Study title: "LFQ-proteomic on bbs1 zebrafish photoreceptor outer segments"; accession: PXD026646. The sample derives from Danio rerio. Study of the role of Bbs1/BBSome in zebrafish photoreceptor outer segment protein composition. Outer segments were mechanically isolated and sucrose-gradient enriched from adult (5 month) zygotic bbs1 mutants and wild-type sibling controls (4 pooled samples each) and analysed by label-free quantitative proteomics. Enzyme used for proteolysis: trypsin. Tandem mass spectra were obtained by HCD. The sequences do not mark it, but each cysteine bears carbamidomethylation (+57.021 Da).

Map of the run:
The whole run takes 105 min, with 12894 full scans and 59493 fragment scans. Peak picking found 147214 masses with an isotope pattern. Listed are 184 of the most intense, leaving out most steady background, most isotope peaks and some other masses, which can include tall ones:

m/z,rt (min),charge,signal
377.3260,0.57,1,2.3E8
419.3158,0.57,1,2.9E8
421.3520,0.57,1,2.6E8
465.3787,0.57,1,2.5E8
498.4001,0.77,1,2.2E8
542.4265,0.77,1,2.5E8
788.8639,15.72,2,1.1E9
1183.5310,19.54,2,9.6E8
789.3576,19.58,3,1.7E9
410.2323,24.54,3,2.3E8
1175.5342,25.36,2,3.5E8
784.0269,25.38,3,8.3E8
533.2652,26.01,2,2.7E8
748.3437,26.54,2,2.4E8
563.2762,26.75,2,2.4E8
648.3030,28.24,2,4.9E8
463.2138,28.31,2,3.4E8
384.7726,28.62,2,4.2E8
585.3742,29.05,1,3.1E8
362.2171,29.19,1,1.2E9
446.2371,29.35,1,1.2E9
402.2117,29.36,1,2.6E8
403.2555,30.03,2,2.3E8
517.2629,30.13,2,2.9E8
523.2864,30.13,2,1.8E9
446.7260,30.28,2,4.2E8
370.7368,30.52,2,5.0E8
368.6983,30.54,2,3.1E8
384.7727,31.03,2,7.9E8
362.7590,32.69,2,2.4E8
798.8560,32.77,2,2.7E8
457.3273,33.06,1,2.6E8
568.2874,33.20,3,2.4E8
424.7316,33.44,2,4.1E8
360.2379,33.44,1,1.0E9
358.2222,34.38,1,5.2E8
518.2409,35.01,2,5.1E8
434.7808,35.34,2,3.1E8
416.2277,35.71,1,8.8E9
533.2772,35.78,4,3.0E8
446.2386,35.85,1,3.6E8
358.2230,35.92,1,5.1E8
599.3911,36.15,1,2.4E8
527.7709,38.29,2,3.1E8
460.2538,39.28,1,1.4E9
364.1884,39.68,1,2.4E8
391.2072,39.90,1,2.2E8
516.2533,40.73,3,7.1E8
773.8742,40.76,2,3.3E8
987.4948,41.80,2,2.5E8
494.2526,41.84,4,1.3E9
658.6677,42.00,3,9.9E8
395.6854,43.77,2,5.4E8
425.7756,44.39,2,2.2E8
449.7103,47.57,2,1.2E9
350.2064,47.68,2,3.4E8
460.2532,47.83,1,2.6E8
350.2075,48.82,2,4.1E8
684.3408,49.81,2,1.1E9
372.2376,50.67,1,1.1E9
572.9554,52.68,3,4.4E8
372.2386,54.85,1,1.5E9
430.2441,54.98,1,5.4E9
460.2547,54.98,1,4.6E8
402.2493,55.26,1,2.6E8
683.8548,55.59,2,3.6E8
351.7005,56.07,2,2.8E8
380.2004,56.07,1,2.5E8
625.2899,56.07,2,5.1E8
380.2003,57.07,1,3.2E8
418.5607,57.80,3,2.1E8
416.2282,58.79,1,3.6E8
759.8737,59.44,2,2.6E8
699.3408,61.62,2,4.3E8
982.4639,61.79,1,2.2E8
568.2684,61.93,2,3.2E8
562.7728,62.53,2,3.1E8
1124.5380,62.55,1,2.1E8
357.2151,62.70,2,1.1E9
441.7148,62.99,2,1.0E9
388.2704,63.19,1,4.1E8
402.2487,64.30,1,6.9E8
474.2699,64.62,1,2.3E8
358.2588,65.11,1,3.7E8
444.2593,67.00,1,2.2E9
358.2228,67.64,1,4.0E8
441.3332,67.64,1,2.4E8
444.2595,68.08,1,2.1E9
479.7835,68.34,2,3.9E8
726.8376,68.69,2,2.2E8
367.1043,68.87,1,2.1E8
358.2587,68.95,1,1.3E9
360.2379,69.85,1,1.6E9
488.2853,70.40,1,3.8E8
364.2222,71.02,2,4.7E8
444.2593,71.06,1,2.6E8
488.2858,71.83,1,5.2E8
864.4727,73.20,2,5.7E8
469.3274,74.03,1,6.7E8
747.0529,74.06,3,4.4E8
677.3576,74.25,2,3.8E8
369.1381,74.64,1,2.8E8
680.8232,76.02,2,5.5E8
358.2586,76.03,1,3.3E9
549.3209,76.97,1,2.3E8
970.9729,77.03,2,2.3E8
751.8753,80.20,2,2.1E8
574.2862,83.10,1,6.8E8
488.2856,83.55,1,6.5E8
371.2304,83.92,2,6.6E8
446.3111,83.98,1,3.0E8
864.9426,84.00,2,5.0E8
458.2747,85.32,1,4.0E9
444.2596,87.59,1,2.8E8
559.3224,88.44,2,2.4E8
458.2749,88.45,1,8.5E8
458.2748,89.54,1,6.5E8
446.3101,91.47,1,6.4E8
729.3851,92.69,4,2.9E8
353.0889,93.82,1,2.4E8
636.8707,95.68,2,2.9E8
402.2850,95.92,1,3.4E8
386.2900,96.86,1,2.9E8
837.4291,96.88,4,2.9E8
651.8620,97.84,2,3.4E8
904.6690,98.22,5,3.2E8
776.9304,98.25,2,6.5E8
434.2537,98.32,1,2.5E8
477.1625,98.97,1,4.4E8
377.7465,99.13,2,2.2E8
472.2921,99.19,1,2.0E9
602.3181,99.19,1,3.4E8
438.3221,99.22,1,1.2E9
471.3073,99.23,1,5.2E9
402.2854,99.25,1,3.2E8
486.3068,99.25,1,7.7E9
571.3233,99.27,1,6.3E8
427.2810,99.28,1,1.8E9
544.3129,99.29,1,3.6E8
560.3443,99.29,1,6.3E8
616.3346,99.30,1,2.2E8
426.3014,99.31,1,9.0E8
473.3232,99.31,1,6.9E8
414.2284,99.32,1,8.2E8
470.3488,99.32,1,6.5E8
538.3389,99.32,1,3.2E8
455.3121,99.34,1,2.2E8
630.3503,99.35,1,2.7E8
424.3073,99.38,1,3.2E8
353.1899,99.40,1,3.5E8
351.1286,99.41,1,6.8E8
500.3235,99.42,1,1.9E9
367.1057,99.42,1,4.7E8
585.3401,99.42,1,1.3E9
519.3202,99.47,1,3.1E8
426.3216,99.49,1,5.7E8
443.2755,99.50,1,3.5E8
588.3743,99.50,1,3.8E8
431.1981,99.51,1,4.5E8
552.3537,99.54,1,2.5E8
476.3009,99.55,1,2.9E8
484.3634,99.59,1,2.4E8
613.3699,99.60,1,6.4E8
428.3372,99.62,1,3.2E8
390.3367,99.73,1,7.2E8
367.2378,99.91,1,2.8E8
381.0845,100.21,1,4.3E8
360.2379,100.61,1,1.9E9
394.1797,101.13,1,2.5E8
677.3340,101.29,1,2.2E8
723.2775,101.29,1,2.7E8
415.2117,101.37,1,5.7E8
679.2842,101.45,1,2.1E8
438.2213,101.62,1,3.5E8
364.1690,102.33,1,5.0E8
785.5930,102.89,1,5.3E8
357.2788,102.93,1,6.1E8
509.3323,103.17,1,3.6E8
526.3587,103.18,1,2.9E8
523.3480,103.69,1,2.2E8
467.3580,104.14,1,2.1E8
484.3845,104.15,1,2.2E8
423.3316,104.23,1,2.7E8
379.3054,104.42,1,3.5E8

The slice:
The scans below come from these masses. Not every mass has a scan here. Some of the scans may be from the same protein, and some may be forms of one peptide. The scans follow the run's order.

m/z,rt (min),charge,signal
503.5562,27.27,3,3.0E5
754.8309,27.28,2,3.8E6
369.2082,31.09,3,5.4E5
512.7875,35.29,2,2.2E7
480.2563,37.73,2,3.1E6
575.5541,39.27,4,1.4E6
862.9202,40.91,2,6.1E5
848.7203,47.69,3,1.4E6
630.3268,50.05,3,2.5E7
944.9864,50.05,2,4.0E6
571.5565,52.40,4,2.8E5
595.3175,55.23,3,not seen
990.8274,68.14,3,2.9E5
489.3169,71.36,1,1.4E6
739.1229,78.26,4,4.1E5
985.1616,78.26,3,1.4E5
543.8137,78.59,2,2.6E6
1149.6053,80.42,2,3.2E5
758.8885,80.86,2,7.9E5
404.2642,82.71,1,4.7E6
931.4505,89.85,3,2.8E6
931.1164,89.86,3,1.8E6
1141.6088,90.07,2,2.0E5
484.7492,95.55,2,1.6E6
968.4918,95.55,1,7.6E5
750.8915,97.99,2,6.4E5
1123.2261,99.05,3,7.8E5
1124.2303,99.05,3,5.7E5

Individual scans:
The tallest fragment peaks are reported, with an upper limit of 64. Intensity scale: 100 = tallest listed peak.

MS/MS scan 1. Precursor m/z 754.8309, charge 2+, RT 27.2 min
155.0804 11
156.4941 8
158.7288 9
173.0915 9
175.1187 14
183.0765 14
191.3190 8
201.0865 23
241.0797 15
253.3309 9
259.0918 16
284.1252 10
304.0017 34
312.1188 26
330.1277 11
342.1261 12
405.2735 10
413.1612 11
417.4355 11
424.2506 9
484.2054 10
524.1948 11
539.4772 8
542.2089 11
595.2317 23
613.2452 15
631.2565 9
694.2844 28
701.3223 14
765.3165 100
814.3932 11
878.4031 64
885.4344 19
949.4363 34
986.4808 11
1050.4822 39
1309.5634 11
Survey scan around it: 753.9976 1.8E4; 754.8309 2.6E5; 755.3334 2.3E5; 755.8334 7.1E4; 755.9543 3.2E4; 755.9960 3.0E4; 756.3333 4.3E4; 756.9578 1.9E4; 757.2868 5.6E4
Leading candidate: EAEETAIANM[+15.9949]EER (prob. 99%)
Interpreted peaks:
155.0804 11 "?"
156.4941 8 "?"
158.7288 9 "?"
173.0915 9 "a2"
175.1187 14 "y1"
183.0765 14 "b2-H2O"
191.3190 8 "?"
201.0865 23 "b2"
241.0797 15 "EE-H2O internal"
253.3309 9 "?"
259.0918 16 "EE internal"
284.1252 10 "?"
304.0017 34 "?"
312.1188 26 "b3-H2O"
330.1277 11 "b3"
342.1261 12 "?"
405.2735 10 "?"
413.1612 11 "?"
417.4355 11 "?"
424.2506 9 "?"
484.2054 10 "?"
524.1948 11 "?"
539.4772 8 "?"
542.2089 11 "b5-H2O"
595.2317 23 "?"
613.2452 15 "b6-H2O"
631.2565 9 "b6"
694.2844 28 "y5"
701.3223 14 "y6-CH4SO"
765.3165 100 "y6"
814.3932 11 "?"
878.4031 64 "y7"
885.4344 19 "y8-CH4SO"
949.4363 34 "y8"
986.4808 11 "?"
1050.4822 39 "y9"
1309.5634 11 "?"

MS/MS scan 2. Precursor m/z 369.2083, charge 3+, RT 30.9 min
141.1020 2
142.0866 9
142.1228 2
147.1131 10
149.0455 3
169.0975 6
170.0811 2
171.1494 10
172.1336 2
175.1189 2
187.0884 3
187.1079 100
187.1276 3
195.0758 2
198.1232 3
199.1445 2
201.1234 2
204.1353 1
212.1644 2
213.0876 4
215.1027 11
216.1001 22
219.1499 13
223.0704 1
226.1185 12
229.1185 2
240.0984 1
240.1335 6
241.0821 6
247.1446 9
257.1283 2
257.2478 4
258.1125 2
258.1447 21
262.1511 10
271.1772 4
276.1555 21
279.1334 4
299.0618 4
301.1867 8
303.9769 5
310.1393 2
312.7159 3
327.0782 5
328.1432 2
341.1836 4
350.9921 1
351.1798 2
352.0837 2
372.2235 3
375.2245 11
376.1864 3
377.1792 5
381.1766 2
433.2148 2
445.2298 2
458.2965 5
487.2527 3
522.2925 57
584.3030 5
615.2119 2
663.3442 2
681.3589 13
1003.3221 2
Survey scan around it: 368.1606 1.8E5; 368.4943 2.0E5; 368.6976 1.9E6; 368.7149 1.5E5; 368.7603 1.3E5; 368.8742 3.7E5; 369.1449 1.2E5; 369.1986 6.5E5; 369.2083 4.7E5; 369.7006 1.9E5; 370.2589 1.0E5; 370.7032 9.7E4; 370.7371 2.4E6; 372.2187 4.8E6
Leading candidate: VVPQPPDAPGK isolated at M+1 (prob. 99%)
Interpreted peaks:
141.1020 2 "?"
142.0866 9 "?"
142.1228 2 "?"
147.1131 10 "y1"
149.0455 3 "?"
169.0975 6 "?"
170.0811 2 "?"
171.1494 10 "a2"
172.1336 2 "?"
175.1189 2 "?"
187.0884 3 "?"
187.1079 100 "y2-NH3"
187.1276 3 "?"
195.0758 2 "?"
198.1232 3 "?"
199.1445 2 "b2"
201.1234 2 "?"
204.1353 1 "y2"
212.1644 2 "?"
213.0876 4 "?"
215.1027 11 "?"
216.1001 22 "?"
219.1499 13 "?"
223.0704 1 "?"
226.1185 12 "APG internal"
229.1185 2 "?"
240.0984 1 "?"
240.1335 6 "?"
241.0821 6 "?"
247.1446 9 "?"
257.1283 2 "?"
257.2478 4 "?"
258.1125 2 "?"
258.1447 21 "?"
262.1511 10 "?"
271.1772 4 "?"
276.1555 21 "?"
279.1334 4 "?"
299.0618 4 "?"
301.1867 8 "y3"
303.9769 5 "?"
310.1393 2 "PPD internal"
312.7159 3 "?"
327.0782 5 "?"
328.1432 2 "?"
341.1836 4 "y7++"
350.9921 1 "?"
351.1798 2 "?"
352.0837 2 "?"
372.2235 3 "y4"
375.2245 11 "?"
376.1864 3 "?"
377.1792 5 "?"
381.1766 2 "PPDA internal"
433.2148 2 "?"
445.2298 2 "y9-NH3++"
458.2965 5 "?"
487.2527 3 "y5"
522.2925 57 "?"
584.3030 5 "y6"
615.2119 2 "?"
663.3442 2 "y7-H2O"
681.3589 13 "y7"
1003.3221 2 "?"

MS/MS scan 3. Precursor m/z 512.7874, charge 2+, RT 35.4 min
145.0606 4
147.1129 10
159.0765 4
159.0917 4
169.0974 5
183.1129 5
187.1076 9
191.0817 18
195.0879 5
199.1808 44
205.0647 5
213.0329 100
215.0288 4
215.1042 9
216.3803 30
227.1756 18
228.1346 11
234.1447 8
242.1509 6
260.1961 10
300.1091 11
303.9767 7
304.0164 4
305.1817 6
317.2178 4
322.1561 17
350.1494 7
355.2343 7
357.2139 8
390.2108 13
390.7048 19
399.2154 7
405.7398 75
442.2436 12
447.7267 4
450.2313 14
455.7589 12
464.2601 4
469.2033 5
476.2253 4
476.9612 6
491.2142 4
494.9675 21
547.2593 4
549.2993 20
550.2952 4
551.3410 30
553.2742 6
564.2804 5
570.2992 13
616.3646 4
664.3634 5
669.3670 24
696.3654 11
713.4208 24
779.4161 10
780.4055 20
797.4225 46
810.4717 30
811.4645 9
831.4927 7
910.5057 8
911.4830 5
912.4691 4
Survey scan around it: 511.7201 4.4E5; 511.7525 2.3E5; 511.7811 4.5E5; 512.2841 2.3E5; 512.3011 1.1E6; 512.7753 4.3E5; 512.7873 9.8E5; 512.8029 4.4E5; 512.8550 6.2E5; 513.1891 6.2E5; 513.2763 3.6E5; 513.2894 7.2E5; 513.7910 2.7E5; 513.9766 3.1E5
Leading candidate: VDPPVQEIK (prob. 95%)
Interpreted peaks:
145.0606 4 "?"
147.1129 10 "y1"
159.0765 4 "?"
159.0917 4 "?"
169.0974 5 "?"
183.1129 5 "?"
187.1076 9 "a2"
191.0817 18 "?"
195.0879 5 "?"
199.1808 44 "?"
205.0647 5 "?"
213.0329 100 "?"
215.0288 4 "?"
215.1042 9 "b2"
216.3803 30 "?"
227.1756 18 "?"
228.1346 11 "?"
234.1447 8 "?"
242.1509 6 "?"
260.1961 10 "y2"
300.1091 11 "?"
303.9767 7 "?"
304.0164 4 "?"
305.1817 6 "?"
317.2178 4 "?"
322.1561 17 "?"
350.1494 7 "?"
355.2343 7 "?"
357.2139 8 "y6++"
390.2108 13 "?"
390.7048 19 "?"
399.2154 7 "?"
405.7398 75 "y7++"
442.2436 12 "?"
447.7267 4 "?"
450.2313 14 "?"
455.7589 12 "?"
464.2601 4 "?"
469.2033 5 "?"
476.2253 4 "?"
476.9612 6 "?"
491.2142 4 "?"
494.9675 21 "?"
547.2593 4 "?"
549.2993 20 "?"
550.2952 4 "?"
551.3410 30 "?"
553.2742 6 "?"
564.2804 5 "?"
570.2992 13 "?"
616.3646 4 "y5"
664.3634 5 "PPVQEI internal"
669.3670 24 "?"
696.3654 11 "?"
713.4208 24 "y6"
779.4161 10 "?"
780.4055 20 "?"
797.4225 46 "?"
810.4717 30 "y7"
811.4645 9 "?"
831.4927 7 "?"
910.5057 8 "?"
911.4830 5 "?"
912.4691 4 "?"

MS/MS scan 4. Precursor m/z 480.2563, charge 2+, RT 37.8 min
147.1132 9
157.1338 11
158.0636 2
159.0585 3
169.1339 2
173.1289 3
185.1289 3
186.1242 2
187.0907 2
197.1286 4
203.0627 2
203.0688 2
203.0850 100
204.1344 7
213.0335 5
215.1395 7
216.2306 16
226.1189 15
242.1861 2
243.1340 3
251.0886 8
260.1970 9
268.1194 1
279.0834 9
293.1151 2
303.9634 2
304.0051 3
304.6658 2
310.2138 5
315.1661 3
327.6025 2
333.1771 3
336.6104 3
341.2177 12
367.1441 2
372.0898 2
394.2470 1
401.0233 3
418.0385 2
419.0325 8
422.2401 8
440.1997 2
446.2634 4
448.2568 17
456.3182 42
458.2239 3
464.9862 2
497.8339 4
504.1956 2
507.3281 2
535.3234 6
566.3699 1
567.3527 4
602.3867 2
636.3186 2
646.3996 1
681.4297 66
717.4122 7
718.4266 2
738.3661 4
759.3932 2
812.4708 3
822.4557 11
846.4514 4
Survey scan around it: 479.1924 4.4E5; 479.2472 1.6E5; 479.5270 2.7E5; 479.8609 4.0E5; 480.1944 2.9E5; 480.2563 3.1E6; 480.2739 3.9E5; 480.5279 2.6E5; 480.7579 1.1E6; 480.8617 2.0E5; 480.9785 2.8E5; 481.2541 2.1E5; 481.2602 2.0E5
Leading candidate: M[+15.9949]MPQPVLK (prob. 95%)
Interpreted peaks:
147.1132 9 "y1"
157.1338 11 "?"
158.0636 2 "?"
159.0585 3 "?"
169.1339 2 "?"
173.1289 3 "?"
185.1289 3 "?"
186.1242 2 "?"
187.0907 2 "?"
197.1286 4 "?"
203.0627 2 "?"
203.0688 2 "?"
203.0850 100 "?"
204.1344 7 "?"
213.0335 5 "?"
215.1395 7 "?"
216.2306 16 "?"
226.1189 15 "?"
242.1861 2 "y2-H2O"
243.1340 3 "?"
251.0886 8 "a2"
260.1970 9 "y2"
268.1194 1 "?"
279.0834 9 "b2"
293.1151 2 "?"
303.9634 2 "?"
304.0051 3 "?"
304.6658 2 "?"
310.2138 5 "PVL internal"
315.1661 3 "?"
327.6025 2 "?"
333.1771 3 "?"
336.6104 3 "?"
341.2177 12 "y6++"
367.1441 2 "?"
372.0898 2 "?"
394.2470 1 "?"
401.0233 3 "?"
418.0385 2 "?"
419.0325 8 "?"
422.2401 8 "PQPV internal"
440.1997 2 "b4-CH4SO"
446.2634 4 "?"
448.2568 17 "parent-CH4SO++"
456.3182 42 "y4"
458.2239 3 "?"
464.9862 2 "?"
497.8339 4 "?"
504.1956 2 "b4"
507.3281 2 "?"
535.3234 6 "PQPVL internal"
566.3699 1 "?"
567.3527 4 "y5-NH3"
602.3867 2 "?"
636.3186 2 "b6-CH4SO"
646.3996 1 "?"
681.4297 66 "y6"
717.4122 7 "?"
718.4266 2 "?"
738.3661 4 "?"
759.3932 2 "?"
812.4708 3 "y7"
822.4557 11 "?"
846.4514 4 "?"

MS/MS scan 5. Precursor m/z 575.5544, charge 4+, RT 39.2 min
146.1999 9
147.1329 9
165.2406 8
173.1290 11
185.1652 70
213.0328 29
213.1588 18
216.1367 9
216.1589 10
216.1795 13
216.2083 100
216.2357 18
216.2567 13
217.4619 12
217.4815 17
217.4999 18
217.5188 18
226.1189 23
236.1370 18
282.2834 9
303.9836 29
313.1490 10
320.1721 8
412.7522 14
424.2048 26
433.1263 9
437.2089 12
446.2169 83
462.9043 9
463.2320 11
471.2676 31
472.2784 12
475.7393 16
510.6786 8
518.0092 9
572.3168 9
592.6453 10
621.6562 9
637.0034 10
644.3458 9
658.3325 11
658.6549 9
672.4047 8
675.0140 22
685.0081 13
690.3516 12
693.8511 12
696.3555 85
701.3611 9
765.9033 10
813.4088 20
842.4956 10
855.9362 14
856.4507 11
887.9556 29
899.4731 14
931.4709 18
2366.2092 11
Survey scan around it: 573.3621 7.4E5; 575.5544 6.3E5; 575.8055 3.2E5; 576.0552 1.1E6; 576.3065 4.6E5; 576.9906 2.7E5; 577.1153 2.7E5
Leading candidate: VIPQSPM[+15.9949]HLRPPSAAETPAQR (prob. 90%)
Interpreted peaks:
146.1999 9 "?"
147.1329 9 "?"
165.2406 8 "?"
173.1290 11 "?"
185.1652 70 "a2"
213.0328 29 "?"
213.1588 18 "b2"
216.1367 9 "?"
216.1589 10 "?"
216.1795 13 "?"
216.2083 100 "?"
216.2357 18 "?"
216.2567 13 "?"
217.4619 12 "?"
217.4815 17 "?"
217.4999 18 "?"
217.5188 18 "?"
226.1189 23 "?"
236.1370 18 "y4++"
282.2834 9 "?"
303.9836 29 "?"
313.1490 10 "PQS internal"
320.1721 8 "?"
412.7522 14 "?"
424.2048 26 "?"
433.1263 9 "?"
437.2089 12 "?"
446.2169 83 "?"
462.9043 9 "?"
463.2320 11 "?"
471.2676 31 "y4"
472.2784 12 "?"
475.7393 16 "?"
510.6786 8 "?"
518.0092 9 "?"
572.3168 9 "y5"
592.6453 10 "?"
621.6562 9 "?"
637.0034 10 "?"
644.3458 9 "?"
658.3325 11 "?"
658.6549 9 "?"
672.4047 8 "?"
675.0140 22 "?"
685.0081 13 "?"
690.3516 12 "?"
693.8511 12 "?"
696.3555 85 "y19+++"
701.3611 9 "y6"
765.9033 10 "y14++"
813.4088 20 "?"
842.4956 10 "?"
855.9362 14 "b16-NH3++"
856.4507 11 "?"
887.9556 29 "y16++"
899.4731 14 "y17-CH4SO++"
931.4709 18 "y17++"
2366.2092 11 "?"

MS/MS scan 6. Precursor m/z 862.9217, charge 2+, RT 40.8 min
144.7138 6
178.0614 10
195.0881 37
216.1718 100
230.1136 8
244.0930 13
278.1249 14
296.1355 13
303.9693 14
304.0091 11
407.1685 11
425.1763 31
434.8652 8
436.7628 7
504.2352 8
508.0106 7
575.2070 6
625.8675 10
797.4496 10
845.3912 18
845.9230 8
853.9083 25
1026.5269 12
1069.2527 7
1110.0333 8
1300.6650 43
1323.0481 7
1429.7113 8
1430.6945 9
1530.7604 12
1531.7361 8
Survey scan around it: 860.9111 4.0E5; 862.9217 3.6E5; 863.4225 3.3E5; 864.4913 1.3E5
Leading candidate: GHTEPEEVTEVQEIK (prob. 60%)
Interpreted peaks:
144.7138 6 "?"
178.0614 10 "?"
195.0881 37 "b2"
216.1718 100 "?"
230.1136 8 "?"
244.0930 13 "?"
278.1249 14 "b3-H2O"
296.1355 13 "b3"
303.9693 14 "?"
304.0091 11 "?"
407.1685 11 "b4-H2O"
425.1763 31 "b4"
434.8652 8 "?"
436.7628 7 "?"
504.2352 8 "?"
508.0106 7 "?"
575.2070 6 "?"
625.8675 10 "?"
797.4496 10 "?"
845.3912 18 "?"
845.9230 8 "?"
853.9083 25 "parent-H2O++"
1026.5269 12 "?"
1069.2527 7 "?"
1110.0333 8 "?"
1300.6650 43 "y11"
1323.0481 7 "?"
1429.7113 8 "y12"
1430.6945 9 "?"
1530.7604 12 "y13"
1531.7361 8 "?"

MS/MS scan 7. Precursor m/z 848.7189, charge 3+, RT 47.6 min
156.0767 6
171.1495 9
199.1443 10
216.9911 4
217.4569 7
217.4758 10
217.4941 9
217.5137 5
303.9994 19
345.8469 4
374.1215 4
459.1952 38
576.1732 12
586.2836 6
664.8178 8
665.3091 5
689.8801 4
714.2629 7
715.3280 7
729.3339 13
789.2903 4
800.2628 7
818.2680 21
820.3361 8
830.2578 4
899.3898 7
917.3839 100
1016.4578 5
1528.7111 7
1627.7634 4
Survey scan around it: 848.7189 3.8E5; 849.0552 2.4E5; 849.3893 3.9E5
Leading candidate: VVDSESKPEDLEEAVPGGEDEEGK (prob. 90%)
Interpreted peaks:
156.0767 6 "?"
171.1495 9 "a2"
199.1443 10 "b2"
216.9911 4 "?"
217.4569 7 "?"
217.4758 10 "?"
217.4941 9 "?"
217.5137 5 "?"
303.9994 19 "?"
345.8469 4 "?"
374.1215 4 "EDE internal"
459.1952 38 "y9++"
576.1732 12 "?"
586.2836 6 "?"
664.8178 8 "b12++"
665.3091 5 "?"
689.8801 4 "?"
714.2629 7 "?"
715.3280 7 "?"
729.3339 13 "b13++"
789.2903 4 "?"
800.2628 7 "?"
818.2680 21 "?"
820.3361 8 "y8"
830.2578 4 "?"
899.3898 7 "y9-H2O"
917.3839 100 "y9"
1016.4578 5 "y10"
1528.7111 7 "b14"
1627.7634 4 "b15"

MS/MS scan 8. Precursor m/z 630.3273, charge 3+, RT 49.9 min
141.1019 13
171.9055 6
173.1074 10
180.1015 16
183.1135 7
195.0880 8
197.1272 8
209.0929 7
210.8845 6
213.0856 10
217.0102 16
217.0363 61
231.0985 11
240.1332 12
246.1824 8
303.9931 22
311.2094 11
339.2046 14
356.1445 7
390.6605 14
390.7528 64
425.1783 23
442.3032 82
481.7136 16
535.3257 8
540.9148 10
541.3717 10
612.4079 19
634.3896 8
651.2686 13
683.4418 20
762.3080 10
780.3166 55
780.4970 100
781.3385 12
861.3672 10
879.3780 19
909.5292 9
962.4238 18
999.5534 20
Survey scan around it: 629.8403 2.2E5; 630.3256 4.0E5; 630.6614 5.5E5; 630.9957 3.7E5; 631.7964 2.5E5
Leading candidate: GHTEPEEVTEPAAVPVVK (prob. 99%)
Interpreted peaks:
141.1019 13 "?"
171.9055 6 "?"
173.1074 10 "?"
180.1015 16 "?"
183.1135 7 "?"
195.0880 8 "b2"
197.1272 8 "VP internal"
209.0929 7 "?"
210.8845 6 "?"
213.0856 10 "TE-H2O internal"
217.0102 16 "?"
217.0363 61 "?"
231.0985 11 "TE internal"
240.1332 12 "PAA internal"
246.1824 8 "y2"
303.9931 22 "?"
311.2094 11 "?"
339.2046 14 "PAAV internal"
356.1445 7 "EPE internal"
390.6605 14 "b7++"
390.7528 64 "y8++"
425.1783 23 "b4"
442.3032 82 "y4"
481.7136 16 "b9-H2O++"
535.3257 8 "PAAVPV internal"
540.9148 10 "?"
541.3717 10 "y5"
612.4079 19 "y6"
634.3896 8 "?"
651.2686 13 "b6"
683.4418 20 "y7"
762.3080 10 "b7-H2O"
780.3166 55 "b7"
780.4970 100 "y8"
781.3385 12 "?"
861.3672 10 "b8-H2O"
879.3780 19 "b8"
909.5292 9 "?"
962.4238 18 "b9-H2O"
999.5534 20 "?"

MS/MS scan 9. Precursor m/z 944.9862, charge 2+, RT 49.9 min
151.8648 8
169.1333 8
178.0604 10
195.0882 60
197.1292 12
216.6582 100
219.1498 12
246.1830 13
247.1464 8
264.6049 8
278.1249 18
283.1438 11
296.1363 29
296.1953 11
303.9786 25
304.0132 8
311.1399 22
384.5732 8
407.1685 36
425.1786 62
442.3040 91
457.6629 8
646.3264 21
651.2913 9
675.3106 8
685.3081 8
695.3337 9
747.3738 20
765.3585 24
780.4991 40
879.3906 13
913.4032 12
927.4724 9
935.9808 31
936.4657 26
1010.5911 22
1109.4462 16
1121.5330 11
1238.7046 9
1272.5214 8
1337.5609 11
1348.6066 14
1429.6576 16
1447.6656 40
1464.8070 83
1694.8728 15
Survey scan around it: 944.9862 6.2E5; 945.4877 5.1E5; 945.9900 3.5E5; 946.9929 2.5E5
Same neutral mass as scan 8, at another charge and at about the same time. Recurring here: scan 8's b2, b4, b8, y2, y4 and y8.
Leading candidate: GHTEPEEVTEPAAVPVVK (prob. 99%)
Interpreted peaks:
151.8648 8 "?"
169.1333 8 "VP-CO internal"
178.0604 10 "?"
195.0882 60 "b2"
197.1292 12 "VP internal"
216.6582 100 "?"
219.1498 12 "?"
246.1830 13 "y2"
247.1464 8 "?"
264.6049 8 "?"
278.1249 18 "b3-H2O"
283.1438 11 "?"
296.1363 29 "b3"
296.1953 11 "VPV internal"
303.9786 25 "?"
304.0132 8 "?"
311.1399 22 "?"
384.5732 8 "?"
407.1685 36 "b4-H2O"
425.1786 62 "b4"
442.3040 91 "y4"
457.6629 8 "?"
646.3264 21 "?"
651.2913 9 "?"
675.3106 8 "?"
685.3081 8 "PEEVTE internal"
695.3337 9 "?"
747.3738 20 "?"
765.3585 24 "?"
780.4991 40 "y8"
879.3906 13 "b8"
913.4032 12 "?"
927.4724 9 "?"
935.9808 31 "parent-H2O++"
936.4657 26 "parent-NH3++"
1010.5911 22 "y10"
1109.4462 16 "?"
1121.5330 11 "?"
1238.7046 9 "y12"
1272.5214 8 "?"
1337.5609 11 "?"
1348.6066 14 "b13"
1429.6576 16 "b14-H2O"
1447.6656 40 "b14"
1464.8070 83 "y14"
1694.8728 15 "y16"

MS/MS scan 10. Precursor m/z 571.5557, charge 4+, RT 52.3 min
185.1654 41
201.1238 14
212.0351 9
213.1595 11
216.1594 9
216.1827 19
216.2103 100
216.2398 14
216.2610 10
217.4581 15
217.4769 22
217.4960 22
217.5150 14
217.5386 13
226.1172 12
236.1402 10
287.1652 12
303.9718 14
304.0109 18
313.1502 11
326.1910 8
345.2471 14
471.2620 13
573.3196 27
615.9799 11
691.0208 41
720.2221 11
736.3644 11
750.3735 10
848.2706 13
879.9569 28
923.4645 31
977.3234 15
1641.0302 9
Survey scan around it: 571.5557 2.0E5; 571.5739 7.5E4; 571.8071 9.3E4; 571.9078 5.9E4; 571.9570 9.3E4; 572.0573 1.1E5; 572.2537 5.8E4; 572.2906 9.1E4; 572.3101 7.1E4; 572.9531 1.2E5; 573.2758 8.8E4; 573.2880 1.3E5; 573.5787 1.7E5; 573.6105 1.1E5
Compared with scan 5, the neutral mass is about 15.99 Da lighter. Shared peaks include that scan's b2, y4 and y4++. Shifted by that mass, divided by the ion's charge: that scan's y16++ to 879.9569, y17++ to 923.4645, y19+++ to 691.0208.
Leading candidate: VIPQSPMHLRPPSAAETPAQR (prob. 60%)
Interpreted peaks:
185.1654 41 "a2"
201.1238 14 "?"
212.0351 9 "?"
213.1595 11 "b2"
216.1594 9 "?"
216.1827 19 "?"
216.2103 100 "?"
216.2398 14 "?"
216.2610 10 "?"
217.4581 15 "?"
217.4769 22 "?"
217.4960 22 "?"
217.5150 14 "?"
217.5386 13 "?"
226.1172 12 "?"
236.1402 10 "y4++"
287.1652 12 "?"
303.9718 14 "?"
304.0109 18 "?"
313.1502 11 "PQS internal"
326.1910 8 "?"
345.2471 14 "?"
471.2620 13 "y4"
573.3196 27 "?"
615.9799 11 "y17+++"
691.0208 41 "y19+++"
720.2221 11 "?"
736.3644 11 "b7-NH3"
750.3735 10 "?"
848.2706 13 "?"
879.9569 28 "y16++"
923.4645 31 "y17++"
977.3234 15 "?"
1641.0302 9 "?"

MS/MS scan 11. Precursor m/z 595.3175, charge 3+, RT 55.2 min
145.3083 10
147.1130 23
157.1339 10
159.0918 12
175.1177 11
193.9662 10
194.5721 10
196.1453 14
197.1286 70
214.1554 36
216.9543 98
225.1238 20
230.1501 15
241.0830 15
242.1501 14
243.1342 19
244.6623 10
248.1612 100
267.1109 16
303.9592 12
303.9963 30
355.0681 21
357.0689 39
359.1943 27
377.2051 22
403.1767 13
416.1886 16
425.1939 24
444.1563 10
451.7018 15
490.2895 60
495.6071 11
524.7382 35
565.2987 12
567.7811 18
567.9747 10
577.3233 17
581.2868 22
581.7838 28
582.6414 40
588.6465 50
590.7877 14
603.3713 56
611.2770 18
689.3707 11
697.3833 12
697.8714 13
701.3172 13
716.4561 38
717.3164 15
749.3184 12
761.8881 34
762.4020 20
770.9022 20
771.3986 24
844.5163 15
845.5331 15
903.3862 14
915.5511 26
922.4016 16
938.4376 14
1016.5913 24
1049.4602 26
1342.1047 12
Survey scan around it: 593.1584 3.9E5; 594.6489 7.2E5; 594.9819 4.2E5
Leading candidate: QLEEEHTAQIIIETK isolated at M+2 (prob. 99%)
Interpreted peaks:
145.3083 10 "?"
147.1130 23 "y1"
157.1339 10 "?"
159.0918 12 "?"
175.1177 11 "?"
193.9662 10 "?"
194.5721 10 "?"
196.1453 14 "?"
197.1286 70 "?"
214.1554 36 "a2"
216.9543 98 "?"
225.1238 20 "b2-NH3"
230.1501 15 "y2-H2O"
241.0830 15 "?"
242.1501 14 "b2"
243.1342 19 "LE internal"
244.6623 10 "?"
248.1612 100 "y2"
267.1109 16 "EH internal"
303.9592 12 "?"
303.9963 30 "?"
355.0681 21 "?"
357.0689 39 "?"
359.1943 27 "y3-H2O"
377.2051 22 "y3"
403.1767 13 "?"
416.1886 16 "?"
425.1939 24 "b7-H2O++"
444.1563 10 "?"
451.7018 15 "?"
490.2895 60 "y4"
495.6071 11 "?"
524.7382 35 "b9-H2O++"
565.2987 12 "?"
567.7811 18 "?"
567.9747 10 "?"
577.3233 17 "?"
581.2868 22 "b10-H2O++"
581.7838 28 "b10-H2O++ isotope"
582.6414 40 "?"
588.6465 50 "parent-H2O+++"
590.7877 14 "?"
603.3713 56 "y5"
611.2770 18 "?"
689.3707 11 "?"
697.3833 12 "?"
697.8714 13 "?"
701.3172 13 "?"
716.4561 38 "y6"
717.3164 15 "?"
749.3184 12 "b6-NH3"
761.8881 34 "y13-H2O++"
762.4020 20 "?"
770.9022 20 "y13++"
771.3986 24 "y13++ isotope"
844.5163 15 "y7"
845.5331 15 "?"
903.3862 14 "?"
915.5511 26 "y8"
922.4016 16 "?"
938.4376 14 "?"
1016.5913 24 "y9"
1049.4602 26 "b9-NH3"
1342.1047 12 "?"

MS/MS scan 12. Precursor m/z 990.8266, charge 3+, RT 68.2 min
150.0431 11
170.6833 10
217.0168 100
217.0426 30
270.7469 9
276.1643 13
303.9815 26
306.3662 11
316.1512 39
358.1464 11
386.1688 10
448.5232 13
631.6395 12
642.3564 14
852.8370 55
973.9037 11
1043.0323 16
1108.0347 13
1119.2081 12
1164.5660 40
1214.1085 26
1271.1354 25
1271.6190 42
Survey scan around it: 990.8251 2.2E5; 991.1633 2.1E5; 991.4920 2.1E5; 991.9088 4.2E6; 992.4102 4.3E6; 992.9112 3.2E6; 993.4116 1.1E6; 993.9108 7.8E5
Leading candidate: SDLLNVDEGLERPM[+15.9949]SAASQTSIVVHER isolated at M+1 (prob. 60%)
Interpreted peaks:
150.0431 11 "?"
170.6833 10 "?"
217.0168 100 "?"
217.0426 30 "?"
270.7469 9 "?"
276.1643 13 "?"
303.9815 26 "?"
306.3662 11 "?"
316.1512 39 "b3"
358.1464 11 "?"
386.1688 10 "?"
448.5232 13 "?"
631.6395 12 "?"
642.3564 14 "b6"
852.8370 55 "?"
973.9037 11 "?"
1043.0323 16 "?"
1108.0347 13 "?"
1119.2081 12 "?"
1164.5660 40 "y21++"
1214.1085 26 "y22++"
1271.1354 25 "y23++"
1271.6190 42 "?"

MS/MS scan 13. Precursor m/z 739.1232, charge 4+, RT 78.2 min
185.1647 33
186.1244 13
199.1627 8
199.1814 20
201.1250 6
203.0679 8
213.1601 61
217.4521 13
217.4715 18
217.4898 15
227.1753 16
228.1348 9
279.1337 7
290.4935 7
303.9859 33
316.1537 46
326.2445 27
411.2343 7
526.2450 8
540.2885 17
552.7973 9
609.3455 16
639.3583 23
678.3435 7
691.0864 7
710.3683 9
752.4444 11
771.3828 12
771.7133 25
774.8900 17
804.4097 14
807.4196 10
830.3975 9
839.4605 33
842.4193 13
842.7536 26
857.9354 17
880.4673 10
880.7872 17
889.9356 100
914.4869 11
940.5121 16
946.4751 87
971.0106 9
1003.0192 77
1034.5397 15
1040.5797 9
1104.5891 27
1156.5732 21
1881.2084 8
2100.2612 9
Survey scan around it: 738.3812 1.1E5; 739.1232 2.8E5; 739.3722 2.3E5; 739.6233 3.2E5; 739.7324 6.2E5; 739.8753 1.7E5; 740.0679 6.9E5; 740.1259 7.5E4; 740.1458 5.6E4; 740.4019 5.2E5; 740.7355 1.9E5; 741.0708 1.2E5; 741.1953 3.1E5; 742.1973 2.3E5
Leading candidate: SDLLNVDEGLERPMSAASQTSIVVHER (prob. 90%)
Interpreted peaks:
185.1647 33 "?"
186.1244 13 "?"
199.1627 8 "?"
199.1814 20 "?"
201.1250 6 "?"
203.0679 8 "b2"
213.1601 61 "?"
217.4521 13 "?"
217.4715 18 "?"
217.4898 15 "?"
227.1753 16 "?"
228.1348 9 "?"
279.1337 7 "?"
290.4935 7 "?"
303.9859 33 "?"
316.1537 46 "b3"
326.2445 27 "?"
411.2343 7 "y7-H2O++"
526.2450 8 "b5-NH3"
540.2885 17 "y4"
552.7973 9 "?"
609.3455 16 "?"
639.3583 23 "y5"
678.3435 7 "?"
691.0864 7 "?"
710.3683 9 "?"
752.4444 11 "y6"
771.3828 12 "y21+++"
771.7133 25 "y21+++ isotope"
774.8900 17 "?"
804.4097 14 "y22+++"
807.4196 10 "?"
830.3975 9 "?"
839.4605 33 "y7"
842.4193 13 "y23+++"
842.7536 26 "y23+++ isotope"
857.9354 17 "?"
880.4673 10 "?"
880.7872 17 "?"
889.9356 100 "?"
914.4869 11 "?"
940.5121 16 "y8"
946.4751 87 "?"
971.0106 9 "?"
1003.0192 77 "?"
1034.5397 15 "y19++"
1040.5797 9 "?"
1104.5891 27 "?"
1156.5732 21 "y21++"
1881.2084 8 "?"
2100.2612 9 "?"

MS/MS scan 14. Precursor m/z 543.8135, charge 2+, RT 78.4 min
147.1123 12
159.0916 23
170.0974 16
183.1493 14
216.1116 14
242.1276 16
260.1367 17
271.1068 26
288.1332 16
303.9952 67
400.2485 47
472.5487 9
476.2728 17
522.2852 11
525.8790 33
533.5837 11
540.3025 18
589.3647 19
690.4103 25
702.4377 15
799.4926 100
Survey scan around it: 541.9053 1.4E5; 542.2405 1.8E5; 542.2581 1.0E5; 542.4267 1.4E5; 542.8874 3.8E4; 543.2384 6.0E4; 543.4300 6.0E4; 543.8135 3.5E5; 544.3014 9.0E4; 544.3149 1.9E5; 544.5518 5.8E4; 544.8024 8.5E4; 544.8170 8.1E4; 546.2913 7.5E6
Leading candidate: WTPLIESIK (prob. 99%)
Interpreted peaks:
147.1123 12 "y1"
159.0916 23 "imm. W"
170.0974 16 "?"
183.1493 14 "?"
216.1116 14 "?"
242.1276 16 "?"
260.1367 17 "a2"
271.1068 26 "?"
288.1332 16 "b2"
303.9952 67 "?"
400.2485 47 "y7++"
472.5487 9 "?"
476.2728 17 "y4"
522.2852 11 "?"
525.8790 33 "?"
533.5837 11 "?"
540.3025 18 "PLIES internal"
589.3647 19 "?"
690.4103 25 "?"
702.4377 15 "y6"
799.4926 100 "y7"

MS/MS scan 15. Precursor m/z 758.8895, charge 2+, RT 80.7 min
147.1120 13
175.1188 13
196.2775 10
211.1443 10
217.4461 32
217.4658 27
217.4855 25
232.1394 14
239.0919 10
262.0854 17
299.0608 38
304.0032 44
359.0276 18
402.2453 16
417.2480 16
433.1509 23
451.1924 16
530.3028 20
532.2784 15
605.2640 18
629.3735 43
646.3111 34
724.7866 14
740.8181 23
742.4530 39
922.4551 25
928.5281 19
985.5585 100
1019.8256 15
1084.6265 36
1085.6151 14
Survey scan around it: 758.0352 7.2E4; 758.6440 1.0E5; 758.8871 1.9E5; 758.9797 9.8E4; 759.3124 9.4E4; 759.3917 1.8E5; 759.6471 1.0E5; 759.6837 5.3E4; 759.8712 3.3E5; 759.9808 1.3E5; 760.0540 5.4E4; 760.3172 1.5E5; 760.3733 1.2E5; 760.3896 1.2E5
Leading candidate: GNNM[+15.9949]VGWIVQGLGR (prob. 99%)
Interpreted peaks:
147.1120 13 "?"
175.1188 13 "y1"
196.2775 10 "?"
211.1443 10 "?"
217.4461 32 "?"
217.4658 27 "?"
217.4855 25 "?"
232.1394 14 "y2"
239.0919 10 "?"
262.0854 17 "NM[+15.9949] internal"
299.0608 38 "?"
304.0032 44 "?"
359.0276 18 "?"
402.2453 16 "y4"
417.2480 16 "?"
433.1509 23 "b4"
451.1924 16 "?"
530.3028 20 "y5"
532.2784 15 "?"
605.2640 18 "?"
629.3735 43 "y6"
646.3111 34 "?"
724.7866 14 "?"
740.8181 23 "?"
742.4530 39 "y7"
922.4551 25 "?"
928.5281 19 "y8"
985.5585 100 "y9"
1019.8256 15 "?"
1084.6265 36 "y10"
1085.6151 14 "?"

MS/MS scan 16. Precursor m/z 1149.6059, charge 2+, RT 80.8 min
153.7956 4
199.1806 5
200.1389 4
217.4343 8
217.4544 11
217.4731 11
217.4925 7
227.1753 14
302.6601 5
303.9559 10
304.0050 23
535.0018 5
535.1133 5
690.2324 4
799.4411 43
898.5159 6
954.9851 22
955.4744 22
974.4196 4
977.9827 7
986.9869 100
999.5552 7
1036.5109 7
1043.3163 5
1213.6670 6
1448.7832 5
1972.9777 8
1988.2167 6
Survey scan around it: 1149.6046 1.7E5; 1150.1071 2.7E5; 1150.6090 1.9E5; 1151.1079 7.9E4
Leading candidate: IIVPPESDSM[+15.9949]TLTVPGANLTAR (prob. 90%)
Interpreted peaks:
153.7956 4 "?"
199.1806 5 "a2"
200.1389 4 "?"
217.4343 8 "?"
217.4544 11 "?"
217.4731 11 "?"
217.4925 7 "?"
227.1753 14 "b2"
302.6601 5 "?"
303.9559 10 "?"
304.0050 23 "?"
535.0018 5 "?"
535.1133 5 "?"
690.2324 4 "?"
799.4411 43 "y8"
898.5159 6 "y9"
954.9851 22 "y19-CH4SO++"
955.4744 22 "?"
974.4196 4 "?"
977.9827 7 "y19-H2O++"
986.9869 100 "y19++"
999.5552 7 "y10"
1036.5109 7 "y20++"
1043.3163 5 "?"
1213.6670 6 "y12"
1448.7832 5 "?"
1972.9777 8 "y19"
1988.2167 6 "?"

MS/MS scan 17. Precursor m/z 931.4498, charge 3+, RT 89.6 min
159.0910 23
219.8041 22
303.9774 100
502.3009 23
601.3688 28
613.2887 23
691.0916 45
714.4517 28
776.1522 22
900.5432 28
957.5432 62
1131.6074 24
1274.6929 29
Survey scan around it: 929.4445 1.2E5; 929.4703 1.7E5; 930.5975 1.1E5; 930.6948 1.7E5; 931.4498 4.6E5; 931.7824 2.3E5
Leading candidate: QEANAVSNSNTSDQAGM[+15.9949]IGWIVQGLGK isolated at M+1 (prob. 90%)
Interpreted peaks:
159.0910 23 "imm. W"
219.8041 22 "?"
303.9774 100 "?"
502.3009 23 "y5"
601.3688 28 "y6"
613.2887 23 "b6"
691.0916 45 "?"
714.4517 28 "y7"
776.1522 22 "?"
900.5432 28 "y8"
957.5432 62 "y9"
1131.6074 24 "?"
1274.6929 29 "y12"

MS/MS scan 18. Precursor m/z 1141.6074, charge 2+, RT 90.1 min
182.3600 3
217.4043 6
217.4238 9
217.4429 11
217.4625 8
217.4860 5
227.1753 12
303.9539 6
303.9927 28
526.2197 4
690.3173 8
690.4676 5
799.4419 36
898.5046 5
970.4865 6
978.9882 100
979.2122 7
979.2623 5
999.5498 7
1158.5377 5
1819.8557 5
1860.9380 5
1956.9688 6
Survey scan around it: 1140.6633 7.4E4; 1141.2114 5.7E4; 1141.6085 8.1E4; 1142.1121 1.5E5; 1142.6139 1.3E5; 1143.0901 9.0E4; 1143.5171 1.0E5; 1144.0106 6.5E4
Relative to scan 16, the neutral mass is about 16.00 Da lighter. Recurring here: scan 16's b2, y8, y9 and y10. Shifted by that mass, divided by the ion's charge: that scan's y19 to 1956.9688, y19++ to 978.9882.
Leading candidate: IIVPPESDSMTLTVPGANLTAR (prob. 60%)
Interpreted peaks:
182.3600 3 "?"
217.4043 6 "?"
217.4238 9 "?"
217.4429 11 "?"
217.4625 8 "?"
217.4860 5 "?"
227.1753 12 "b2"
303.9539 6 "?"
303.9927 28 "?"
526.2197 4 "?"
690.3173 8 "?"
690.4676 5 "?"
799.4419 36 "y8"
898.5046 5 "y9"
970.4865 6 "?"
978.9882 100 "y19++"
979.2122 7 "?"
979.2623 5 "?"
999.5498 7 "y10"
1158.5377 5 "?"
1819.8557 5 "?"
1860.9380 5 "?"
1956.9688 6 "y19"

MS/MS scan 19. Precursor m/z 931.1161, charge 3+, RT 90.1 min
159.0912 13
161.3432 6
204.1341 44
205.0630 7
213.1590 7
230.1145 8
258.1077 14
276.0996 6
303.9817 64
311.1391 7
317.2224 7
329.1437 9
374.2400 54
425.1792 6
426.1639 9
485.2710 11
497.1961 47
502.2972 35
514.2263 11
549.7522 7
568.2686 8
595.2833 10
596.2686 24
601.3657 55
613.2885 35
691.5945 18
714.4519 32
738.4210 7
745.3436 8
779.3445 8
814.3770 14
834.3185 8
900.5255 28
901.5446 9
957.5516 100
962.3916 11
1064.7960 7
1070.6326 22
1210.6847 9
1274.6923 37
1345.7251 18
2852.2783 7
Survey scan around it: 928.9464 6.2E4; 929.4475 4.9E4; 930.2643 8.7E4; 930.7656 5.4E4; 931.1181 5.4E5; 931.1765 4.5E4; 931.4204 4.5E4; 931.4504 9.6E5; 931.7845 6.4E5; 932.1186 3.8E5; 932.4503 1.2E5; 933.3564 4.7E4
Leading candidate: QEANAVSNSNTSDQAGM[+15.9949]IGWIVQGLGK (prob. 99%)
Interpreted peaks:
159.0912 13 "imm. W"
161.3432 6 "?"
204.1341 44 "y2"
205.0630 7 "GM[+15.9949] internal"
213.1590 7 "IV internal"
230.1145 8 "a2"
258.1077 14 "b2"
276.0996 6 "AGM[+15.9949] internal"
303.9817 64 "?"
311.1391 7 "b3-H2O"
317.2224 7 "y3"
329.1437 9 "b3"
374.2400 54 "y4"
425.1792 6 "b4-H2O"
426.1639 9 "b4-NH3"
485.2710 11 "y5-NH3"
497.1961 47 "b5-NH3"
502.2972 35 "y5"
514.2263 11 "b5"
549.7522 7 "?"
568.2686 8 "?"
595.2833 10 "b6-H2O"
596.2686 24 "b6-NH3"
601.3657 55 "y6"
613.2885 35 "b6"
691.5945 18 "?"
714.4519 32 "y7"
738.4210 7 "?"
745.3436 8 "?"
779.3445 8 "?"
814.3770 14 "b8"
834.3185 8 "?"
900.5255 28 "y8"
901.5446 9 "?"
957.5516 100 "y9"
962.3916 11 "?"
1064.7960 7 "?"
1070.6326 22 "y10"
1210.6847 9 "y12-CH4SO"
1274.6923 37 "y12"
1345.7251 18 "y13"
2852.2783 7 "?"

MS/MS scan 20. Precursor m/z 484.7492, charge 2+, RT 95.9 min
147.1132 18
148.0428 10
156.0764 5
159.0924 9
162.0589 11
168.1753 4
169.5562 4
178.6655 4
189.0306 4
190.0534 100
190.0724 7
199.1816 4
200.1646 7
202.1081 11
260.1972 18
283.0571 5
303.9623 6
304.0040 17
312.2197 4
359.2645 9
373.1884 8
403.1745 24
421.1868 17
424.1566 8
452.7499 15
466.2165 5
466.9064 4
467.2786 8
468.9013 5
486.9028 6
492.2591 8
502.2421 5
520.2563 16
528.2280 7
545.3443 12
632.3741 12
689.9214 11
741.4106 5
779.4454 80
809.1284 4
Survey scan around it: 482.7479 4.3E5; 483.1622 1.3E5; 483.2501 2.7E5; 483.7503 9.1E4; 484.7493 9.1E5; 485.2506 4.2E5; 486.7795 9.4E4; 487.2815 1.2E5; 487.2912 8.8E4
Leading candidate: [+42.0106]-M[+15.9949]FSWVIK (prob. 99%)
Interpreted peaks:
147.1132 18 "y1"
148.0428 10 "?"
156.0764 5 "?"
159.0924 9 "imm. W"
162.0589 11 "a1"
168.1753 4 "?"
169.5562 4 "?"
178.6655 4 "?"
189.0306 4 "?"
190.0534 100 "b1"
190.0724 7 "?"
199.1816 4 "?"
200.1646 7 "?"
202.1081 11 "?"
260.1972 18 "y2"
283.0571 5 "?"
303.9623 6 "?"
304.0040 17 "?"
312.2197 4 "?"
359.2645 9 "y3"
373.1884 8 "SWV internal"
403.1745 24 "FSW-H2O internal"
421.1868 17 "FSW internal"
424.1566 8 "b3"
452.7499 15 "parent-CH4SO++"
466.2165 5 "?"
466.9064 4 "?"
467.2786 8 "?"
468.9013 5 "?"
486.9028 6 "?"
492.2591 8 "?"
502.2421 5 "?"
520.2563 16 "FSWV internal"
528.2280 7 "?"
545.3443 12 "y4"
632.3741 12 "y5"
689.9214 11 "?"
741.4106 5 "?"
779.4454 80 "y6"
809.1284 4 "?"

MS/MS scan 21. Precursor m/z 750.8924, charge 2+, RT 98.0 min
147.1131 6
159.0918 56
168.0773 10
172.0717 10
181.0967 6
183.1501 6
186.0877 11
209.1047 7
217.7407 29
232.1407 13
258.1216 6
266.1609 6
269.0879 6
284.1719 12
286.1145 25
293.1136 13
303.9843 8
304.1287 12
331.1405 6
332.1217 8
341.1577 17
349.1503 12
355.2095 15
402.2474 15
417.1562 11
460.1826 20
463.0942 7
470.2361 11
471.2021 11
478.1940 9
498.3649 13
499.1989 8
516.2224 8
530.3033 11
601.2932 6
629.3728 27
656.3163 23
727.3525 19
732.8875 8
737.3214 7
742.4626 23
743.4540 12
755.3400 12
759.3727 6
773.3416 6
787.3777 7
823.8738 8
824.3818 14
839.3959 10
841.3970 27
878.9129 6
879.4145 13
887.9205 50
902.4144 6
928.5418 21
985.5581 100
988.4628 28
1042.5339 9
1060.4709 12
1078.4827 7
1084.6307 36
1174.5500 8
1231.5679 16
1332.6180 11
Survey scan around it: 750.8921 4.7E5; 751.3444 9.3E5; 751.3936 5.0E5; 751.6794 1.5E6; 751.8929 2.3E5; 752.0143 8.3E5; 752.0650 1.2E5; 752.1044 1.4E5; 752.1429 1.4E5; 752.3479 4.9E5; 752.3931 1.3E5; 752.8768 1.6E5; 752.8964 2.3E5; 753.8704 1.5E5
Compared with scan 15, this peptide measures about 15.99 Da lighter. Shared peaks include scan 15's y2, y4, y5, y6, y7, y8, y9 and y10. Shifted by that mass: that scan's b4 to 417.1562.
Leading candidate: GNNMVGWIVQGLGR (prob. 99%)
Interpreted peaks:
147.1131 6 "?"
159.0918 56 "imm. W"
168.0773 10 "?"
172.0717 10 "b2"
181.0967 6 "?"
183.1501 6 "?"
186.0877 11 "?"
209.1047 7 "?"
217.7407 29 "?"
232.1407 13 "y2"
258.1216 6 "a3"
266.1609 6 "?"
269.0879 6 "b3-NH3"
284.1719 12 "?"
286.1145 25 "b3"
293.1136 13 "?"
303.9843 8 "?"
304.1287 12 "?"
331.1405 6 "?"
332.1217 8 "?"
341.1577 17 "?"
349.1503 12 "?"
355.2095 15 "?"
402.2474 15 "y4"
417.1562 11 "b4"
460.1826 20 "?"
463.0942 7 "?"
470.2361 11 "?"
471.2021 11 "?"
478.1940 9 "?"
498.3649 13 "?"
499.1989 8 "b5-NH3"
516.2224 8 "b5"
530.3033 11 "y5"
601.2932 6 "?"
629.3728 27 "y6"
656.3163 23 "?"
727.3525 19 "?"
732.8875 8 "?"
737.3214 7 "?"
742.4626 23 "y7"
743.4540 12 "?"
755.3400 12 "?"
759.3727 6 "?"
773.3416 6 "?"
787.3777 7 "?"
823.8738 8 "?"
824.3818 14 "?"
839.3959 10 "?"
841.3970 27 "?"
878.9129 6 "?"
879.4145 13 "?"
887.9205 50 "?"
902.4144 6 "?"
928.5418 21 "y8"
985.5581 100 "y9"
988.4628 28 "?"
1042.5339 9 "?"
1060.4709 12 "?"
1078.4827 7 "?"
1084.6307 36 "y10"
1174.5500 8 "?"
1231.5679 16 "?"
1332.6180 11 "?"
Looks chimeric with: QGYEPPTFTGWFNAWDAHK [z=3] - 147.1131 y1 | 186.0877 b2 | 284.1719 y2 | 349.1503 b3 | 355.2095 y3 | 470.2361 y4 | 478.1940 b4 | 656.3163 y5 | 727.3525 y6 | 773.3416 b7 | 841.3970 y7 | 988.4628 y8 | 1078.4827 b10 | 1174.5500 y9 | 1231.5679 y10 | 1332.6180 y11

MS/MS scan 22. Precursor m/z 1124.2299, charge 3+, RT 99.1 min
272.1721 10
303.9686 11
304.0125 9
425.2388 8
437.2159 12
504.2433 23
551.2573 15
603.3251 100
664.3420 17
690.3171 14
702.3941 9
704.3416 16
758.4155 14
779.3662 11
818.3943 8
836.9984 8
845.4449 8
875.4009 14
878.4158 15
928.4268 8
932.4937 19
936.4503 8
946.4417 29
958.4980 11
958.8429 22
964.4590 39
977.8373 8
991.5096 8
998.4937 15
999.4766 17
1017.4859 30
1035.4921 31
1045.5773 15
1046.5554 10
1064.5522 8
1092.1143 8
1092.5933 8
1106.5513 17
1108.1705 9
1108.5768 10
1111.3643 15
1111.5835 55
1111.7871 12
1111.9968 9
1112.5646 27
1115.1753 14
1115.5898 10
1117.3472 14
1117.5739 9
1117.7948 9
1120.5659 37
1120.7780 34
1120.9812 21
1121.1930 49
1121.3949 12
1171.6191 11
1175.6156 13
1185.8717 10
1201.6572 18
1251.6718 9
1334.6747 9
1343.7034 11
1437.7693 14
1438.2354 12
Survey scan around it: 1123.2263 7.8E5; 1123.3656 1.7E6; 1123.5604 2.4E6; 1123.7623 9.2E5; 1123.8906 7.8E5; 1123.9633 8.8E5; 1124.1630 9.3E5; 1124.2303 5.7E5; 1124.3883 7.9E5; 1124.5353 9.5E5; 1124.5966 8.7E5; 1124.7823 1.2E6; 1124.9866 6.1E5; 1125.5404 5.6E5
Leading candidate: NVRDDLVADIPVVEVVSDEETDAANVPFSPR isolated at M+3 (prob. 60%)
Interpreted peaks:
272.1721 10 "y2"
303.9686 11 "?"
304.0125 9 "?"
425.2388 8 "?"
437.2159 12 "?"
504.2433 23 "?"
551.2573 15 "?"
603.3251 100 "y5"
664.3420 17 "?"
690.3171 14 "?"
702.3941 9 "y6"
704.3416 16 "?"
758.4155 14 "?"
779.3662 11 "?"
818.3943 8 "?"
836.9984 8 "?"
845.4449 8 "?"
875.4009 14 "?"
878.4158 15 "?"
928.4268 8 "?"
932.4937 19 "?"
936.4503 8 "?"
946.4417 29 "?"
958.4980 11 "?"
958.8429 22 "?"
964.4590 39 "?"
977.8373 8 "?"
991.5096 8 "?"
998.4937 15 "b9"
999.4766 17 "?"
1017.4859 30 "?"
1035.4921 31 "?"
1045.5773 15 "?"
1046.5554 10 "?"
1064.5522 8 "?"
1092.1143 8 "?"
1092.5933 8 "?"
1106.5513 17 "?"
1108.1705 9 "?"
1108.5768 10 "?"
1111.3643 15 "?"
1111.5835 55 "b10"
1111.7871 12 "?"
1111.9968 9 "?"
1112.5646 27 "?"
1115.1753 14 "?"
1115.5898 10 "?"
1117.3472 14 "?"
1117.5739 9 "?"
1117.7948 9 "?"
1120.5659 37 "?"
1120.7780 34 "?"
1120.9812 21 "?"
1121.1930 49 "?"
1121.3949 12 "?"
1171.6191 11 "?"
1175.6156 13 "?"
1185.8717 10 "?"
1201.6572 18 "?"
1251.6718 9 "?"
1334.6747 9 "?"
1343.7034 11 "?"
1437.7693 14 "?"
1438.2354 12 "?"

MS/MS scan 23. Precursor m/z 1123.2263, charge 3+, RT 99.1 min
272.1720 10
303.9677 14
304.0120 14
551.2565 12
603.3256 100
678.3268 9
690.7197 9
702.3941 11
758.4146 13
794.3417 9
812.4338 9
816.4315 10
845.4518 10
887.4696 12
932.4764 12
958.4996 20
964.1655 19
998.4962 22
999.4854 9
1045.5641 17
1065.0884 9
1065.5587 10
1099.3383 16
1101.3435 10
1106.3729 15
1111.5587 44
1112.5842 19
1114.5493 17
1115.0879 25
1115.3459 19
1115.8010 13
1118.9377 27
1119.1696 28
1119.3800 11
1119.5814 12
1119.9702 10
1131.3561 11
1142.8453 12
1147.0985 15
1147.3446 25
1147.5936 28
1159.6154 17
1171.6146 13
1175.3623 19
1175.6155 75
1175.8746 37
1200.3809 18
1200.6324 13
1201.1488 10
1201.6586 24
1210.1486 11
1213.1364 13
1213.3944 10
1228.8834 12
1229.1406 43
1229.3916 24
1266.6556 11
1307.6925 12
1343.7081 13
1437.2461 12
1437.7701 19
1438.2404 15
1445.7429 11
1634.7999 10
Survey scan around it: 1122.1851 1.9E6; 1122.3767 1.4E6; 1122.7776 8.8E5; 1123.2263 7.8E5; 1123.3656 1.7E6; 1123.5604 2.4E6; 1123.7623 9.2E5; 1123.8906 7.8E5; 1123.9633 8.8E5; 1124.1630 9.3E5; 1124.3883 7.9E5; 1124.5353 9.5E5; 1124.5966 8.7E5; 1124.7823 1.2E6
Leading candidate: NVRDDLVADIPVVEVVSDEETDAANVPFSPR (prob. 90%)
Interpreted peaks:
272.1720 10 "y2"
303.9677 14 "?"
304.0120 14 "?"
551.2565 12 "?"
603.3256 100 "y5"
678.3268 9 "?"
690.7197 9 "?"
702.3941 11 "y6"
758.4146 13 "?"
794.3417 9 "?"
812.4338 9 "b7"
816.4315 10 "y7"
845.4518 10 "?"
887.4696 12 "y8"
932.4764 12 "?"
958.4996 20 "y9"
964.1655 19 "?"
998.4962 22 "b9"
999.4854 9 "?"
1045.5641 17 "?"
1065.0884 9 "?"
1065.5587 10 "?"
1099.3383 16 "?"
1101.3435 10 "?"
1106.3729 15 "?"
1111.5587 44 "b10"
1112.5842 19 "?"
1114.5493 17 "?"
1115.0879 25 "?"
1115.3459 19 "?"
1115.8010 13 "?"
1118.9377 27 "?"
1119.1696 28 "?"
1119.3800 11 "?"
1119.5814 12 "?"
1119.9702 10 "?"
1131.3561 11 "?"
1142.8453 12 "?"
1147.0985 15 "?"
1147.3446 25 "?"
1147.5936 28 "?"
1159.6154 17 "?"
1171.6146 13 "?"
1175.3623 19 "?"
1175.6155 75 "?"
1175.8746 37 "?"
1200.3809 18 "?"
1200.6324 13 "?"
1201.1488 10 "?"
1201.6586 24 "?"
1210.1486 11 "?"
1213.1364 13 "?"
1213.3944 10 "?"
1228.8834 12 "?"
1229.1406 43 "?"
1229.3916 24 "?"
1266.6556 11 "?"
1307.6925 12 "b12"
1343.7081 13 "?"
1437.2461 12 "?"
1437.7701 19 "?"
1438.2404 15 "?"
1445.7429 11 "?"
1634.7999 10 "?"

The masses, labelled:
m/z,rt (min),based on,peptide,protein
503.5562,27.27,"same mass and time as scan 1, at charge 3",EAEETAIANM[+15.9949]EER,cngb1a
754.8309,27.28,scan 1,EAEETAIANM[+15.9949]EER,cngb1a
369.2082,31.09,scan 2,VVPQPPDAPGK isolated at M+1,cngb1a
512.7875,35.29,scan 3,VDPPVQEIK,cngb1a
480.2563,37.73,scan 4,M[+15.9949]MPQPVLK,cngb1a
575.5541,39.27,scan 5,VIPQSPM[+15.9949]HLRPPSAAETPAQR,cngb1a
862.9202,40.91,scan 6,GHTEPEEVTEVQEIK (uncertain),"a variant or close relative of cngb1a, if the peptide is right"
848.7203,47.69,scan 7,VVDSESKPEDLEEAVPGGEDEEGK,cngb1a
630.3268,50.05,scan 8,GHTEPEEVTEPAAVPVVK,cngb1a
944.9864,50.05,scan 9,GHTEPEEVTEPAAVPVVK,cngb1a
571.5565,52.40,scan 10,VIPQSPMHLRPPSAAETPAQR (uncertain),"cngb1a, if the peptide is right"
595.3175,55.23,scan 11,QLEEEHTAQIIIETK isolated at M+2,cngb1a
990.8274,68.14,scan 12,SDLLNVDEGLERPM[+15.9949]SAASQTSIVVHER isolated at M+1 (uncertain),"cngb1a, if the peptide is right"
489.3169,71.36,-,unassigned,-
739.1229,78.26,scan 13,SDLLNVDEGLERPMSAASQTSIVVHER,cngb1a
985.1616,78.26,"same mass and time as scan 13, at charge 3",SDLLNVDEGLERPMSAASQTSIVVHER,cngb1a
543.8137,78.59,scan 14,WTPLIESIK,cngb1a
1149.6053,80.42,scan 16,IIVPPESDSM[+15.9949]TLTVPGANLTAR,cngb1a
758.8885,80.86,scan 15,GNNM[+15.9949]VGWIVQGLGR,cngb1a
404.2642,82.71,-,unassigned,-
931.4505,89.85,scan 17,QEANAVSNSNTSDQAGM[+15.9949]IGWIVQGLGK isolated at M+1,cngb1a
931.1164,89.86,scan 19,QEANAVSNSNTSDQAGM[+15.9949]IGWIVQGLGK,cngb1a
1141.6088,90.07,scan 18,IIVPPESDSMTLTVPGANLTAR (uncertain),"cngb1a, if the peptide is right"
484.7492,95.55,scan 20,[+42.0106]-M[+15.9949]FSWVIK,cngb1a
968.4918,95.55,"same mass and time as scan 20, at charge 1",[+42.0106]-M[+15.9949]FSWVIK,cngb1a
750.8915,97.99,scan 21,GNNMVGWIVQGLGR,cngb1a
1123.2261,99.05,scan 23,NVRDDLVADIPVVEVVSDEETDAANVPFSPR,cngb1a
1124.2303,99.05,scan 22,NVRDDLVADIPVVEVVSDEETDAANVPFSPR isolated at M+3 (uncertain),"cngb1a, if the peptide is right"

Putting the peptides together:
- Scans 1, 2, 3, 4, 5, 7, 8, 9, 11, 13, 14, 15, 16, 17, 19, 20, 21 and 23: 15 peptides of Uncharacterized protein cngb1a isoform X2 (cngb1a, A0AB32TCB0). These scans cover residues 1-18, 89-115, 126-183, 195-215, 278-299, 378-386, 388-400, 426-440, 546-567, 570-593 and 599-625 of its 1301 residues. Scans 6, 10, 12, 18 and 22 may belong here too.